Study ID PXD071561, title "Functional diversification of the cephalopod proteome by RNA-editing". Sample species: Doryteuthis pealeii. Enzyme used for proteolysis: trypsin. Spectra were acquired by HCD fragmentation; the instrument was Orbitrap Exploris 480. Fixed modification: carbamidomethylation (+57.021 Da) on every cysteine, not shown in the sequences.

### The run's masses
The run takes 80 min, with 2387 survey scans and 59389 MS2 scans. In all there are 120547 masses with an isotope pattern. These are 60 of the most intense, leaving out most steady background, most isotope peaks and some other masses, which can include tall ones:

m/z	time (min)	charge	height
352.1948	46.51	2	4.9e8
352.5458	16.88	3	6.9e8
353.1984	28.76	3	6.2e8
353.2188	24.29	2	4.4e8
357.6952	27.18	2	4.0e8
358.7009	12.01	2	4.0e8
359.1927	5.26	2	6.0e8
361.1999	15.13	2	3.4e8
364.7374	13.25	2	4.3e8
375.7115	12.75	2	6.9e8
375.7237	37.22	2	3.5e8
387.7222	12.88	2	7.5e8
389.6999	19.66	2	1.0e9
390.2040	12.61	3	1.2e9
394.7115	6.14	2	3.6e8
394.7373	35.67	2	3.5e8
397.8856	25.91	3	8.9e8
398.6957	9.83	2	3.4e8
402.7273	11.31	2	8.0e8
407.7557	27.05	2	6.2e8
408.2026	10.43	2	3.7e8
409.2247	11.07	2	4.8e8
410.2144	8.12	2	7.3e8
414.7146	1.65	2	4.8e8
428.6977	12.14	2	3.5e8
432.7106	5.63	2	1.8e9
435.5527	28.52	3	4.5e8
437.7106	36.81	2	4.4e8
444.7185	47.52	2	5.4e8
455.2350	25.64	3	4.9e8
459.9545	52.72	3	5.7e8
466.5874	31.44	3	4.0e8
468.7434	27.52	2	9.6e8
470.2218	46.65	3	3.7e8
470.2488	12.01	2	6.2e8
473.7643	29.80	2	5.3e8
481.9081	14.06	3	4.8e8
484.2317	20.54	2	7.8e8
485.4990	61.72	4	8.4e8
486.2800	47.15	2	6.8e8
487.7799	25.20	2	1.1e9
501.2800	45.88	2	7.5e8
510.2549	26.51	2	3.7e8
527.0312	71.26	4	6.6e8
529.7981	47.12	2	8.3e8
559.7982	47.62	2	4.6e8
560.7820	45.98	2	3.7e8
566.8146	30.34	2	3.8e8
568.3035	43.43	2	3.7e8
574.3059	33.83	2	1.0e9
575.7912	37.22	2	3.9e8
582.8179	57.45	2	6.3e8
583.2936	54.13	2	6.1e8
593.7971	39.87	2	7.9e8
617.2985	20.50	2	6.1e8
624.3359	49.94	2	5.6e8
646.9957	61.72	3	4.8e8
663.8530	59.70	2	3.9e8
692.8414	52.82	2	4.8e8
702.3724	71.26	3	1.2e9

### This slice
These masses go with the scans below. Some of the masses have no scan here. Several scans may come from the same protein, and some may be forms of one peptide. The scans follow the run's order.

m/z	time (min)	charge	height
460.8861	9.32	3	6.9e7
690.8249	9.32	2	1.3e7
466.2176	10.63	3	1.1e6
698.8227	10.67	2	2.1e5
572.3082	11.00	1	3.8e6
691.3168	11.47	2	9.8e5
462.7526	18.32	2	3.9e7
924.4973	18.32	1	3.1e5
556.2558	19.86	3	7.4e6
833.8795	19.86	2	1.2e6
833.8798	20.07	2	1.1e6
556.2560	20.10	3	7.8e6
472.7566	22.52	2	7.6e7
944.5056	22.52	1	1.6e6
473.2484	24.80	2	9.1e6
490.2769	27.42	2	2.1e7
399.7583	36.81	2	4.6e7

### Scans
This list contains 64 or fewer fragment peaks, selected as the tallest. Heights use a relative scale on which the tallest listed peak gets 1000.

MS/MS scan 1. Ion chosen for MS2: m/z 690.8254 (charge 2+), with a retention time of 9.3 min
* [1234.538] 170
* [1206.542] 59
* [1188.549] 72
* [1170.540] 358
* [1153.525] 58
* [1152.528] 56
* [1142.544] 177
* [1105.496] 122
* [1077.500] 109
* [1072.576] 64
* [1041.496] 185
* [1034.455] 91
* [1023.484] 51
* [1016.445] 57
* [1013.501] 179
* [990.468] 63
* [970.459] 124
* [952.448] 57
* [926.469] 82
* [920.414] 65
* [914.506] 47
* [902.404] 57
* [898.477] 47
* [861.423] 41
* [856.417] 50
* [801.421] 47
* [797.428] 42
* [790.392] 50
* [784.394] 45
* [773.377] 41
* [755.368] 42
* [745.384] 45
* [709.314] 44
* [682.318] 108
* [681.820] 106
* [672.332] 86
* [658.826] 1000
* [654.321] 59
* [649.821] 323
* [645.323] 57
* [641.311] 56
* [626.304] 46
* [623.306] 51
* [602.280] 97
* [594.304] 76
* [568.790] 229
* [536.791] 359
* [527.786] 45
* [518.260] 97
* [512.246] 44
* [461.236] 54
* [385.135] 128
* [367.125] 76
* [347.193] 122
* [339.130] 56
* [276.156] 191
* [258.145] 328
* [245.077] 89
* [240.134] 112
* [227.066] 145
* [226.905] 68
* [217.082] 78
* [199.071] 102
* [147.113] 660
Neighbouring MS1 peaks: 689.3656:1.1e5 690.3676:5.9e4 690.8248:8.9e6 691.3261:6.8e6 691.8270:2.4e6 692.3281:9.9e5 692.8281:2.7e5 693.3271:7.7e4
Plausible peptides:
1. EDGTLRTM[Oxidation]NAEK (0.99)
Protein: Clathrin assembly protein AP180 (AP180, Q9U6M6, Doryteuthis pealeii)
Fragment matches: 147.113 [y1] | 217.082 [a2] | 227.066 [b2-H2O] | 245.077 [b2] | 258.145 [y2-H2O] | 276.156 [y2] | 347.193 [y3] | 385.135 [b4-H2O] | 461.236 [y4] | 536.791 [y10-CH4SO++] | 568.790 [y10++] | 594.304 [y11-CH4SO++] | 626.304 [y11++] | 645.323 [y6-CH4SO] | 654.321 [b6-H2O] | 658.826 [p-CH4SO++] | 672.332 [b6] | 681.820 [p-H2O++] | 682.318 [p-NH3++] | 709.314 [y6] | 745.384 [a7] | 755.368 [b7-H2O] | 773.377 [b7] | 801.421 [y7-CH4SO] | 856.417 [b8-CH4SO] | 902.404 [b8-H2O] | 914.506 [y8-CH4SO] | 920.414 [b8] | 970.459 [b9-CH4SO] | 1016.445 [b9-H2O] | 1034.455 [b9] | 1041.496 [b10-CH4SO] | 1072.576 [y10-CH4SO] | 1077.500 [a10] | 1105.496 [b10] | 1170.540 [b11-CH4SO] | 1206.542 [a11] | 1234.538 [b11]

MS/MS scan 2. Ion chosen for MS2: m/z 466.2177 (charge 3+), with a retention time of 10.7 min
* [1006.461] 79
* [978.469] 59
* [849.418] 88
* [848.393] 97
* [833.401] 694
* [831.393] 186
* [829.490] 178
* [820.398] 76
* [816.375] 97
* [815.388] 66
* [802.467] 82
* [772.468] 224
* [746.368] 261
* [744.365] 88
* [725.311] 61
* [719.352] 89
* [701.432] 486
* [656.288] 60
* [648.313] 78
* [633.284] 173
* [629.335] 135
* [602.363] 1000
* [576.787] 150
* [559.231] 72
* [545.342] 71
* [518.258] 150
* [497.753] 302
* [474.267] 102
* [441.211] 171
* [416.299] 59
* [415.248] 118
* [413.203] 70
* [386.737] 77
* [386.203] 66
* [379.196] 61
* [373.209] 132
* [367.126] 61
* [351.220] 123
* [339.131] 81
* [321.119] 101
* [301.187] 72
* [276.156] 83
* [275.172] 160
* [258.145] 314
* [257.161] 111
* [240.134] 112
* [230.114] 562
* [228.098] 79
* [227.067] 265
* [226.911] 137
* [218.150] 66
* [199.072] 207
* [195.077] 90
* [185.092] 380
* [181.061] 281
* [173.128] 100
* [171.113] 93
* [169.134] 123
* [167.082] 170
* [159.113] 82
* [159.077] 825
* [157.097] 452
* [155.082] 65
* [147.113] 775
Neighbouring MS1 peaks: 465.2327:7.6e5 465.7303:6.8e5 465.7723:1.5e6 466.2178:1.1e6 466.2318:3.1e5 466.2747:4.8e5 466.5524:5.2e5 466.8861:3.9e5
Relative to scan 1, the neutral mass is about 16.00 Da heavier. Shared peaks include that scan's y1 and y2. Shifted by that mass, divided by the ion's charge: scan 1's y6 to 725.311, y10++ to 576.787.
Plausible peptides:
1. EDGTLRTM[Dioxidation]NAEK (0.90)
Protein: Clathrin assembly protein AP180 (AP180, Q9U6M6, Doryteuthis pealeii)
Fragment matches: 147.113 [y1] | 227.067 [b2-H2O] | 258.145 [y2-H2O] | 276.156 [y2] | 441.211 [y7++] | 497.753 [y8++] | 576.787 [y10++] | 725.311 [y6]

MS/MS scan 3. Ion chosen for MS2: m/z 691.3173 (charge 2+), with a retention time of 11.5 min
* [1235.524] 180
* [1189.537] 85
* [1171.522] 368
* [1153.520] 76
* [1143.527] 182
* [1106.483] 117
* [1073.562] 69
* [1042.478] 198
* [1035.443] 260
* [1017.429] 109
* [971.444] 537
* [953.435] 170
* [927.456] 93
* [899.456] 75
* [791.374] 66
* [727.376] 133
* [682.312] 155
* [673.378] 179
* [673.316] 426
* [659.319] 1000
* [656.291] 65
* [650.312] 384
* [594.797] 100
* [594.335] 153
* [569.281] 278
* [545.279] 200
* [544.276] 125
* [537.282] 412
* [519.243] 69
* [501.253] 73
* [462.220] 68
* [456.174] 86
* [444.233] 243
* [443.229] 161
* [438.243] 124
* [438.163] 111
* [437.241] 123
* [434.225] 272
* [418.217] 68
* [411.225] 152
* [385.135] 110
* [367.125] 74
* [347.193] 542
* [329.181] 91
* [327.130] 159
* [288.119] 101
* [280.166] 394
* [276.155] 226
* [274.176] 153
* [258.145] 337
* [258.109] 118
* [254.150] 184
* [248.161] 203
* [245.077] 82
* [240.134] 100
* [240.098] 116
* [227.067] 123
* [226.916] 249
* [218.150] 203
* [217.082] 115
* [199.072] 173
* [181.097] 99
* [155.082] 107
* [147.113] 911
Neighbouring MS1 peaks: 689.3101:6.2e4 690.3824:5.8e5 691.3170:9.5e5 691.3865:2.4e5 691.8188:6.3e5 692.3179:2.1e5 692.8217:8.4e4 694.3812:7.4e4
Compared with scan 1, this peptide measures about 0.98 Da heavier. The peaks in common include scan 1's b2, y1, y2 and y3. Shifted by that mass, divided by the ion's charge: scan 1's b9 to 1035.443, b10 to 1106.483, b11 to 1235.524, y4 to 462.220, y10++ to 569.281.
Plausible peptides:
1. EDGTLRTM[Oxidation]N[Deamidated]AEK (0.75)
Protein: Clathrin assembly protein AP180 (AP180, Q9U6M6, Doryteuthis pealeii), if the peptide is right
Fragment matches: 147.113 [y1] | 217.082 [a2] | 227.067 [b2-H2O] | 245.077 [b2] | 258.145 [y2-H2O] | 276.155 [y2] | 329.181 [y3-H2O] | 347.193 [y3] | 385.135 [b4-H2O] | 462.220 [y4] | 537.282 [y10-CH4SO++] | 569.281 [y10++] | 659.319 [p-CH4SO++] | 682.312 [p-H2O++] | 971.444 [b9-CH4SO] | 1017.429 [b9-H2O] | 1035.443 [b9] | 1042.478 [b10-CH4SO] | 1073.562 [y10-CH4SO] | 1106.483 [b10] | 1171.522 [b11-CH4SO] | 1235.524 [b11]

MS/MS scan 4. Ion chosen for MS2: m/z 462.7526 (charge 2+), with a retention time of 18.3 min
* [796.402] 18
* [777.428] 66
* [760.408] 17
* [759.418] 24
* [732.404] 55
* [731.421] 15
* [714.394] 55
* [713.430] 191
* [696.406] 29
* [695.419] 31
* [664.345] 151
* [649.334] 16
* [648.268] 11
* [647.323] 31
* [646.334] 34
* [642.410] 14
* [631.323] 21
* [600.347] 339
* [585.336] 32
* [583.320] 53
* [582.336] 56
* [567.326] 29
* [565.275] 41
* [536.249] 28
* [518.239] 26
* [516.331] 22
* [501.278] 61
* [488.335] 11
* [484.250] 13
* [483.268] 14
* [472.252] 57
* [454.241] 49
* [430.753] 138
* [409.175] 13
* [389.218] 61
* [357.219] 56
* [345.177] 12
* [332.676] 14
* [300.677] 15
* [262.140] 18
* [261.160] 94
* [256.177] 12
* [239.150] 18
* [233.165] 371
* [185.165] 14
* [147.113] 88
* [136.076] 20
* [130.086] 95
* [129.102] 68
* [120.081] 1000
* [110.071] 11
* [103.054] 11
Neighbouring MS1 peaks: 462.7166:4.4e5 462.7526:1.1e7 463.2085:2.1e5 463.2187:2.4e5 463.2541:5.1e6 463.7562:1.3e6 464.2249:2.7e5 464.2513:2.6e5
Plausible peptides:
1. FLVRM[Oxidation]DK (0.99)
Protein: Clathrin assembly protein AP180 (AP180, Q9U6M6, Doryteuthis pealeii)
Fragment matches: 120.081 [immonium F] | 129.102 [y1-H2O] | 130.086 [y1-NH3] | 147.113 [y1] | 233.165 [a2] | 256.177 [int. VR] | 261.160 [b2] | 262.140 [y2] | 300.677 [y5-CH4SO++] | 332.676 [y5++] | 345.177 [y3-CH4SO] | 357.219 [y6-CH4SO++] | 389.218 [y6++] | 409.175 [y3] | 430.753 [p-CH4SO++] | 454.241 [p-NH3++] | 488.335 [a4] | 501.278 [y4-CH4SO] | 516.331 [b4] | 518.239 [int. VRM[Oxidation]D] | 565.275 [y4] | 600.347 [y5-CH4SO] | 646.334 [b5-NH3] | 647.323 [y5-NH3] | 664.345 [y5] | 713.430 [y6-CH4SO] | 714.394 [b6-CH4SO] | 759.418 [y6-H2O] | 760.408 [y6-NH3] | 777.428 [y6]

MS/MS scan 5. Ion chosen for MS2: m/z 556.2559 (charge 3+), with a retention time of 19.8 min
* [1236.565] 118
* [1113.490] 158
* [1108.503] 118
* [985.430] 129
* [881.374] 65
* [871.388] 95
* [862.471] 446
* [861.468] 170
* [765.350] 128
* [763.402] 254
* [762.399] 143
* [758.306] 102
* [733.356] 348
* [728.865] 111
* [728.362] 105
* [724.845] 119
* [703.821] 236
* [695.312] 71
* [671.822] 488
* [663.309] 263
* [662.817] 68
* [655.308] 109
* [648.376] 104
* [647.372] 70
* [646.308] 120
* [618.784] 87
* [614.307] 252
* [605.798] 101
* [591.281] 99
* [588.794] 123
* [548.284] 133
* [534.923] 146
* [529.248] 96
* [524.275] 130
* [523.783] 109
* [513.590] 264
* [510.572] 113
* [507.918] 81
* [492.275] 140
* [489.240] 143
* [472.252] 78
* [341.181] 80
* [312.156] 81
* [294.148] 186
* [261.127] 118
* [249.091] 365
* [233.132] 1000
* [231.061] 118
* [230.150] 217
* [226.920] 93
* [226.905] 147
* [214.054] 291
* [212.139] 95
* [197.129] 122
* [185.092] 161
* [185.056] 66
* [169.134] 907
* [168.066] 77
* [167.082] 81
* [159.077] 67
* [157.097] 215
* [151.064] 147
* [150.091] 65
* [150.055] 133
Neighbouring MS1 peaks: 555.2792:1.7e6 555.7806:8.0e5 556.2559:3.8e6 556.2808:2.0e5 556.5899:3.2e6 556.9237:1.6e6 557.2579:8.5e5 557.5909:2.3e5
Plausible peptides:
1. M[Oxidation]LDDENQRLNQM[Oxidation]K (0.90)
Protein: Clathrin assembly protein AP180 (AP180, Q9U6M6, Doryteuthis pealeii)
Fragment matches: 197.129 [b2-CH4SO] | 230.150 [y2-CH4SO] | 233.132 [a2] | 261.127 [b2] | 294.148 [y2] | 312.156 [b3-CH4SO] | 472.252 [y4-CH4SO] | 492.275 [y8-CH4SO++] | 524.275 [y8++] | 534.923 [p-CH4SO+++] | 588.794 [y9++] | 614.307 [y10-CH4SO++] | 646.308 [y10++] | 671.822 [y11-CH4SO++] | 695.312 [y11-NH3++] | 703.821 [y11++]

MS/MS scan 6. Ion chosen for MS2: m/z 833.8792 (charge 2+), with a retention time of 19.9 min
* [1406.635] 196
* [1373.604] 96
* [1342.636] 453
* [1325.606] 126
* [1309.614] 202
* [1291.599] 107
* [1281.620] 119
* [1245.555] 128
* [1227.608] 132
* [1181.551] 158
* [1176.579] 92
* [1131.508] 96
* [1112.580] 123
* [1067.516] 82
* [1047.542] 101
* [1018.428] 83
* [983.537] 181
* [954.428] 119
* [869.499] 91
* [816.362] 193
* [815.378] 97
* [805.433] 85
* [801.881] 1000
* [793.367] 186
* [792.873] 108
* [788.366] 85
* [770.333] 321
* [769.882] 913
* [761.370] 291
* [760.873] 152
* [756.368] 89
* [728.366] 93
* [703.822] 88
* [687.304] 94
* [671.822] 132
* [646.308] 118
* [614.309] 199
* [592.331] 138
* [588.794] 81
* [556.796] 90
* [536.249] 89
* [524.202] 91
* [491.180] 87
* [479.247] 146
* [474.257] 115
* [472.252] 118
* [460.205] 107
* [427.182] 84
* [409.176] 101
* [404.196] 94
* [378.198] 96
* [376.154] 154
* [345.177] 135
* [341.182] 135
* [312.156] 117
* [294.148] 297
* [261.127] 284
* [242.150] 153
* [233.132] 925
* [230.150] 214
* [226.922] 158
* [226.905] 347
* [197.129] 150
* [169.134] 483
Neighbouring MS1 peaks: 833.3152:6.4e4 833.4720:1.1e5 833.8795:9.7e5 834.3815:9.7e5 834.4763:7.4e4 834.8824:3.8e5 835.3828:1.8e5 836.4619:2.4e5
The same neutral mass as scan 5, in a different charge state and at about the same time. The peaks in common include that scan's b2, y2, y9++, y10++ and y11++.
Plausible peptides:
1. M[Oxidation]LDDENQRLNQM[Oxidation]K (0.99)
Protein: Clathrin assembly protein AP180 (AP180, Q9U6M6, Doryteuthis pealeii)
Fragment matches: 197.129 [b2-CH4SO] | 230.150 [y2-CH4SO] | 233.132 [a2] | 261.127 [b2] | 294.148 [y2] | 312.156 [b3-CH4SO] | 376.154 [b3] | 404.196 [y3-H2O] | 427.182 [b4-CH4SO] | 472.252 [y4-CH4SO] | 491.180 [b4] | 536.249 [y4] | 556.796 [y9-CH4SO++] | 588.794 [y9++] | 614.309 [y10-CH4SO++] | 646.308 [y10++] | 671.822 [y11-CH4SO++] | 687.304 [b11++] | 703.822 [y11++] | 801.881 [p-CH4SO++] | 805.433 [y6] | 869.499 [y7-CH4SO] | 954.428 [b8-CH4SO] | 983.537 [y8-CH4SO] | 1018.428 [b8] | 1047.542 [y8] | 1067.516 [b9-CH4SO] | 1112.580 [y9-CH4SO] | 1131.508 [b9] | 1176.579 [y9] | 1181.551 [b10-CH4SO] | 1227.608 [y10-CH4SO] | 1245.555 [b10] | 1291.599 [y10] | 1309.614 [b11-CH4SO] | 1342.636 [y11-CH4SO] | 1373.604 [b11] | 1406.635 [y11]

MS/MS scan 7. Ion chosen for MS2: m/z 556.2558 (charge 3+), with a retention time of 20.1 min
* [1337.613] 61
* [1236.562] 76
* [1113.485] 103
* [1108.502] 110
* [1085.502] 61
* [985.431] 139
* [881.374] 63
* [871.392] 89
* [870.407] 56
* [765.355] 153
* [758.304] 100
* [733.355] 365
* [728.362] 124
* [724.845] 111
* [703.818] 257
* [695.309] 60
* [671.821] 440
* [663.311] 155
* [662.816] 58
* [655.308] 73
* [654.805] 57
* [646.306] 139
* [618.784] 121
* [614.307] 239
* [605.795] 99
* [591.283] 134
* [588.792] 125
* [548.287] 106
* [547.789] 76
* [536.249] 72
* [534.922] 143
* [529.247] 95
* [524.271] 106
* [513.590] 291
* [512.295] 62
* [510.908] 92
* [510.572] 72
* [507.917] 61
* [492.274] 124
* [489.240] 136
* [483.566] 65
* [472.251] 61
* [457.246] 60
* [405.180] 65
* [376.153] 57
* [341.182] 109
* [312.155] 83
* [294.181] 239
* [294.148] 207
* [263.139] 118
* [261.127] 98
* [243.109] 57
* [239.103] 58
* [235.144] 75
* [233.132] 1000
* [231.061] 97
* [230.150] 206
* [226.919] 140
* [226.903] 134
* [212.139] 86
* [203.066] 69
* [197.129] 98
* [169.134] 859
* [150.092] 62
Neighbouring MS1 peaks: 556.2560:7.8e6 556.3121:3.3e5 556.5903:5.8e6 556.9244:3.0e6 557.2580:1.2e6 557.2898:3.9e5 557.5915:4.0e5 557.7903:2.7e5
The same precursor as scan 5 and at about the same time. The peaks in common include that scan's b2, y2, y8++, y9++, y10++ and y11++.
Plausible peptides:
1. M[Oxidation]LDDENQRLNQM[Oxidation]K (0.99)
Protein: Clathrin assembly protein AP180 (AP180, Q9U6M6, Doryteuthis pealeii)
Fragment matches: 197.129 [b2-CH4SO] | 230.150 [y2-CH4SO] | 233.132 [a2] | 261.127 [b2] | 294.148 [y2] | 312.155 [b3-CH4SO] | 376.153 [b3] | 405.180 [y3-NH3] | 472.251 [y4-CH4SO] | 492.274 [y8-CH4SO++] | 512.295 [int. NQRL] | 524.271 [y8++] | 534.922 [p-CH4SO+++] | 536.249 [y4] | 588.792 [y9++] | 614.307 [y10-CH4SO++] | 646.306 [y10++] | 671.821 [y11-CH4SO++] | 695.309 [y11-NH3++] | 703.818 [y11++]

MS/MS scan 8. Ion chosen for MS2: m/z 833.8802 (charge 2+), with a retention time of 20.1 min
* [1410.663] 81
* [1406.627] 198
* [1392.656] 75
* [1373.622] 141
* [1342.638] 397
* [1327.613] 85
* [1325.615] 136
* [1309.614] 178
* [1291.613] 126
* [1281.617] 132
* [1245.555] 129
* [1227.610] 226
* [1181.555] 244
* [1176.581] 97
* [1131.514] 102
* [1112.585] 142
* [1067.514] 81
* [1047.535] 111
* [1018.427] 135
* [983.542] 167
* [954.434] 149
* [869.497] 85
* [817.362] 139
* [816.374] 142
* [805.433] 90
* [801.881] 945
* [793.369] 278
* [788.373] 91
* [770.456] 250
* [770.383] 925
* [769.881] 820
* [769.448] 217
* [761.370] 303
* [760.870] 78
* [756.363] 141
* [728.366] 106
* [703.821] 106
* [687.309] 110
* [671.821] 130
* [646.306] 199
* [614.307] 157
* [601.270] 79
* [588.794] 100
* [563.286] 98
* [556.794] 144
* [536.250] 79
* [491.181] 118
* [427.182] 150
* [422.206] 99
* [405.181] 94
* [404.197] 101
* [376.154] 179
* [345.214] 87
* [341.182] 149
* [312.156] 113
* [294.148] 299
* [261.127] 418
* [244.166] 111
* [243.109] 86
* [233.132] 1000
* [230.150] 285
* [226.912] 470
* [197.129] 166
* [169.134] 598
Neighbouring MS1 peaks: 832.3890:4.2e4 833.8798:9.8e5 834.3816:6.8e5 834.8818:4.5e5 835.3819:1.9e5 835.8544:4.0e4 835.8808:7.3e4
Same neutral mass as scan 5, at another charge and at about the same time. The peaks in common include that scan's b2, y2, y9++, y10++ and y11++.
Plausible peptides:
1. M[Oxidation]LDDENQRLNQM[Oxidation]K (0.99)
Protein: Clathrin assembly protein AP180 (AP180, Q9U6M6, Doryteuthis pealeii)
Fragment matches: 197.129 [b2-CH4SO] | 230.150 [y2-CH4SO] | 233.132 [a2] | 261.127 [b2] | 294.148 [y2] | 312.156 [b3-CH4SO] | 376.154 [b3] | 404.197 [y3-H2O] | 405.181 [y3-NH3] | 422.206 [y3] | 427.182 [b4-CH4SO] | 491.181 [b4] | 536.250 [y4] | 556.794 [y9-CH4SO++] | 588.794 [y9++] | 614.307 [y10-CH4SO++] | 646.306 [y10++] | 671.821 [y11-CH4SO++] | 687.309 [b11++] | 703.821 [y11++] | 801.881 [p-CH4SO++] | 805.433 [y6] | 869.497 [y7-CH4SO] | 954.434 [b8-CH4SO] | 983.542 [y8-CH4SO] | 1018.427 [b8] | 1047.535 [y8] | 1067.514 [b9-CH4SO] | 1112.585 [y9-CH4SO] | 1131.514 [b9] | 1176.581 [y9] | 1181.555 [b10-CH4SO] | 1227.610 [y10-CH4SO] | 1245.555 [b10] | 1291.613 [y10] | 1309.614 [b11-CH4SO] | 1342.638 [y11-CH4SO] | 1373.622 [b11] | 1406.627 [y11]

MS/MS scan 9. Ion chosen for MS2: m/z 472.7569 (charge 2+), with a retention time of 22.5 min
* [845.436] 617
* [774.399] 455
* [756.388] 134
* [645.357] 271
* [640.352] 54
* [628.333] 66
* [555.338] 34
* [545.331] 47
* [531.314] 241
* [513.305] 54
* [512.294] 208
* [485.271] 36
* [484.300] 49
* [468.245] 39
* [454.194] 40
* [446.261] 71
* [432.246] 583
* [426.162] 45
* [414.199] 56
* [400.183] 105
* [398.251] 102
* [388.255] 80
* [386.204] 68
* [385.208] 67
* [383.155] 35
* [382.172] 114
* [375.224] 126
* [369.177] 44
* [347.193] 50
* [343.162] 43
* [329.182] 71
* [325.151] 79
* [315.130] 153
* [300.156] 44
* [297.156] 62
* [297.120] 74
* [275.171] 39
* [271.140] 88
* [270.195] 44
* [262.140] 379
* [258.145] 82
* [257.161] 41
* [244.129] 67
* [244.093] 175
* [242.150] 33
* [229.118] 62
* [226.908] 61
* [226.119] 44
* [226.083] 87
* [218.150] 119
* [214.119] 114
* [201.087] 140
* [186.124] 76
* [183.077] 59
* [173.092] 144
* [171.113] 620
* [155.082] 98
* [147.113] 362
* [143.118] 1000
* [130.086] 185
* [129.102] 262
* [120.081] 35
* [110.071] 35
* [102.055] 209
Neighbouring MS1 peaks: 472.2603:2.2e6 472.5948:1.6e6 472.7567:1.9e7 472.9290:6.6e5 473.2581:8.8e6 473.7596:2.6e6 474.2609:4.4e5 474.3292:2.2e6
Plausible peptides:
1. VAENVGIDK (0.99)
Protein: Clathrin assembly protein AP180 (AP180, Q9U6M6, Doryteuthis pealeii)
Fragment matches: 102.055 [immonium E] | 129.102 [y1-H2O] | 130.086 [y1-NH3] | 143.118 [a2] | 147.113 [y1] | 171.113 [b2] | 173.092 [int. AE-CO] | 183.077 [int. AE-H2O] | 186.124 [int. NV-CO] | 201.087 [int. AE] | 214.119 [int. NV] | 226.083 [int. EN-H2O] | 229.118 [int. ID] | 244.093 [int. EN] | 244.129 [y2-H2O] | 262.140 [y2] | 271.140 [int. NVG] | 297.120 [int. AEN-H2O] | 300.156 [b3] | 315.130 [int. AEN] | 325.151 [int. ENV-H2O] | 343.162 [int. ENV] | 375.224 [y3] | 385.208 [int. VGID] | 386.204 [a4] | 400.183 [int. ENVG] | 414.199 [b4] | 432.246 [y4] | 513.305 [y5-H2O] | 531.314 [y5] | 628.333 [y6-NH3] | 645.357 [y6] | 756.388 [y7-H2O] | 774.399 [y7] | 845.436 [y8]

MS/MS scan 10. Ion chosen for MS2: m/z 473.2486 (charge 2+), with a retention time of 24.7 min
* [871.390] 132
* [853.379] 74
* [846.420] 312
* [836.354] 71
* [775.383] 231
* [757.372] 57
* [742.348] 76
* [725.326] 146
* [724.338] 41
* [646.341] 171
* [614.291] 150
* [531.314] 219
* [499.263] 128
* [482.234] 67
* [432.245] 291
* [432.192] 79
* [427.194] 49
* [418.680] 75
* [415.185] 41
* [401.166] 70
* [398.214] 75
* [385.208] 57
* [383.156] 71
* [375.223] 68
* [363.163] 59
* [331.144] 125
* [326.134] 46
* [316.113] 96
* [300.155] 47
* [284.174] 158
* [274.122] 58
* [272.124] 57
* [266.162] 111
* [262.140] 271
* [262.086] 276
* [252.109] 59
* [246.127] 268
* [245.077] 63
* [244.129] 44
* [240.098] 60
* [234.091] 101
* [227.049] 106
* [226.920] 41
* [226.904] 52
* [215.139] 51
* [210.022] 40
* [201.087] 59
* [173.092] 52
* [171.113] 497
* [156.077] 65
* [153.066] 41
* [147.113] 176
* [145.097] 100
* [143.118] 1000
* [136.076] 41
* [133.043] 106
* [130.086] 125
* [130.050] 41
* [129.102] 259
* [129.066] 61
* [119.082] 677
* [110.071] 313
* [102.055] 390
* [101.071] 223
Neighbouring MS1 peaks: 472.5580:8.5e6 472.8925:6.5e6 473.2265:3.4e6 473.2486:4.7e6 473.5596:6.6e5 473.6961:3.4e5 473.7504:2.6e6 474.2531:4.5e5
Against scan 9, the neutral mass is about 0.98 Da heavier. Shared peaks include that scan's b2, b3, y1, y2, y3, y4 and y5. Moved by the same mass: that scan's b4 to 415.185, y6 to 646.341, y7 to 775.383, y8 to 846.420.
Plausible peptides:
1. VAEN[Deamidated]VGIDK (0.99)
Protein: Clathrin assembly protein AP180 (AP180, Q9U6M6, Doryteuthis pealeii)
Fragment matches: 102.055 [immonium E] | 129.102 [y1-H2O] | 130.086 [y1-NH3] | 143.118 [a2] | 147.113 [y1] | 171.113 [b2] | 244.129 [y2-H2O] | 262.140 [y2] | 266.162 [y5++] | 272.124 [int. N[Deamidated]VG] | 300.155 [b3] | 316.113 [int. AEN[Deamidated]] | 375.223 [y3] | 385.208 [int. N[Deamidated]VGI] | 401.166 [int. EN[Deamidated]VG] | 415.185 [b4] | 432.245 [y4] | 531.314 [y5] | 646.341 [y6] | 757.372 [y7-H2O] | 775.383 [y7] | 846.420 [y8]

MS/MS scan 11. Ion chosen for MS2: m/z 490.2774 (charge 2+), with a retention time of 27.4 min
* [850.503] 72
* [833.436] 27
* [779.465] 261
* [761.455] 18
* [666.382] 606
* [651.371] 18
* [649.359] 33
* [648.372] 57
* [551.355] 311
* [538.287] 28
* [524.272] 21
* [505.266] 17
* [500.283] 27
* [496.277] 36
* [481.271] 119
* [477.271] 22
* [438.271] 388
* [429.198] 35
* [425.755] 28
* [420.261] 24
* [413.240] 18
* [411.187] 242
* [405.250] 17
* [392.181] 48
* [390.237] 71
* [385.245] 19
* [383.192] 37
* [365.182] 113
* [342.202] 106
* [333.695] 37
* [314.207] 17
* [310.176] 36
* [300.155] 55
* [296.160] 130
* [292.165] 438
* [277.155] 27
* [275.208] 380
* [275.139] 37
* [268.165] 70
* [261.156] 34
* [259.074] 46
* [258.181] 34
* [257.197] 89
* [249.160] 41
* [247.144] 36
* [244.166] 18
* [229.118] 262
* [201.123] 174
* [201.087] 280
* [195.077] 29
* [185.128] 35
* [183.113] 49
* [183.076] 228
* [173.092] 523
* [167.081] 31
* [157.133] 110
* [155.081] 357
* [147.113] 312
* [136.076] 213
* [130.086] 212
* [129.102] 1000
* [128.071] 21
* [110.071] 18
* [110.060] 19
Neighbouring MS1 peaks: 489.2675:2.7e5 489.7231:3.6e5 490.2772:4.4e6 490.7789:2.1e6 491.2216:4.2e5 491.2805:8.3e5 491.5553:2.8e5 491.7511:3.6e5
Plausible peptides:
1. EALDIYKK (0.99)
Protein: Clathrin assembly protein AP180 (AP180, Q9U6M6, Doryteuthis pealeii)
Fragment matches: 129.102 [y1-H2O] | 130.086 [y1-NH3] | 136.076 [immonium Y] | 147.113 [y1] | 157.133 [int. AL-CO] | 173.092 [a2] | 183.076 [b2-H2O] | 185.128 [int. AL] | 201.087 [b2] | 201.123 [int. LD-CO] | 229.118 [int. LD] | 249.160 [int. IY-CO] | 257.197 [y2-H2O] | 258.181 [y2-NH3] | 275.208 [y2] | 277.155 [int. IY] | 292.165 [int. YK] | 296.160 [b3-H2O] | 300.155 [int. ALD] | 333.695 [y5++] | 342.202 [int. LDI] | 390.237 [y6++] | 392.181 [int. DIY] | 405.250 [int. IYK] | 411.187 [b4-H2O] | 413.240 [int. ALDI] | 420.261 [y3-H2O] | 425.755 [y7++] | 429.198 [b4] | 438.271 [y3] | 481.271 [p-H2O++] | 505.266 [int. LDIY] | 524.272 [b5-H2O] | 551.355 [y4] | 648.372 [y5-H2O] | 649.359 [y5-NH3] | 666.382 [y5] | 761.455 [y6-H2O] | 779.465 [y6] | 833.436 [b7] | 850.503 [y7]

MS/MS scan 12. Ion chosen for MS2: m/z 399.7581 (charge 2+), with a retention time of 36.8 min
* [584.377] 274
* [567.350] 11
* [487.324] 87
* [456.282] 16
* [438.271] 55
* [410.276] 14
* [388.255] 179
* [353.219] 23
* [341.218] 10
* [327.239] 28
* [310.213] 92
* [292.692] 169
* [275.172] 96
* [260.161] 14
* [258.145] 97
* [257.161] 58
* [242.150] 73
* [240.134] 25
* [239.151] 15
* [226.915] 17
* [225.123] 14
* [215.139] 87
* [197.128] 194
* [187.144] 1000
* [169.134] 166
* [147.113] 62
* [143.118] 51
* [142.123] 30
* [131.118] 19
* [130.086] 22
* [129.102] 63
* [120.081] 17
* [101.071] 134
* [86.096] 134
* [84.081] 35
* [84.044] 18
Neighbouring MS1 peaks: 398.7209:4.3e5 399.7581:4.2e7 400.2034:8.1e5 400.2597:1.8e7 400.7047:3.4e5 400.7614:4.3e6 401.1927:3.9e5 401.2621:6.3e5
Plausible peptides:
1. TLPVLQK (0.90)
Protein: Clathrin assembly protein AP180 (AP180, Q9U6M6, Doryteuthis pealeii)
Fragment matches: 84.044 [immonium Q-NH3] | 84.081 [immonium K-NH3] | 86.096 [immonium L/I] | 101.071 [immonium Q] | 129.102 [y1-H2O] | 130.086 [y1-NH3] | 147.113 [y1] | 187.144 [a2] | 197.128 [b2-H2O] | 215.139 [b2] | 242.150 [int. LQ] | 257.161 [y2-H2O] | 258.145 [y2-NH3] | 275.172 [y2] | 292.692 [y5++] | 310.213 [int. LPV] | 341.218 [int. VLQ] | 388.255 [y3] | 438.271 [int. PVLQ] | 487.324 [y4] | 567.350 [y5-NH3] | 584.377 [y5]

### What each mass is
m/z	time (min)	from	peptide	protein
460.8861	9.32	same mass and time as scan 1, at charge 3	EDGTLRTM[Oxidation]NAEK	AP180
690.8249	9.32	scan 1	EDGTLRTM[Oxidation]NAEK	AP180
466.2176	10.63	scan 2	EDGTLRTM[Dioxidation]NAEK	AP180
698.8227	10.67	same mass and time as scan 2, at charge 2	EDGTLRTM[Dioxidation]NAEK	AP180
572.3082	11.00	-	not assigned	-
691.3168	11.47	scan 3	EDGTLRTM[Oxidation]N[Deamidated]AEK (uncertain)	AP180, if the peptide is right
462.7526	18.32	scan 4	FLVRM[Oxidation]DK	AP180
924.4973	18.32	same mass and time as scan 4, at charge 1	FLVRM[Oxidation]DK	AP180
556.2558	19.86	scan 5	M[Oxidation]LDDENQRLNQM[Oxidation]K	AP180
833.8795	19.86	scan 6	M[Oxidation]LDDENQRLNQM[Oxidation]K	AP180
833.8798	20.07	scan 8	M[Oxidation]LDDENQRLNQM[Oxidation]K	AP180
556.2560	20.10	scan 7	M[Oxidation]LDDENQRLNQM[Oxidation]K	AP180
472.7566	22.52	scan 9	VAENVGIDK	AP180
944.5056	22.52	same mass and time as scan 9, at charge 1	VAENVGIDK	AP180
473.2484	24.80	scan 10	VAEN[Deamidated]VGIDK	AP180
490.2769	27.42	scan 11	EALDIYKK	AP180
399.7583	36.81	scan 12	TLPVLQK	AP180

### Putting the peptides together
- Scans 1, 2, 4, 5, 6, 7, 8, 9, 10, 11 and 12: 6 peptides of Clathrin assembly protein AP180 (AP180, Q9U6M6, Doryteuthis pealeii). These scans cover residues 173-184, 188-194, 253-267, 274-282 and 346-358 of its 751 residues. Scan 3 may belong here too.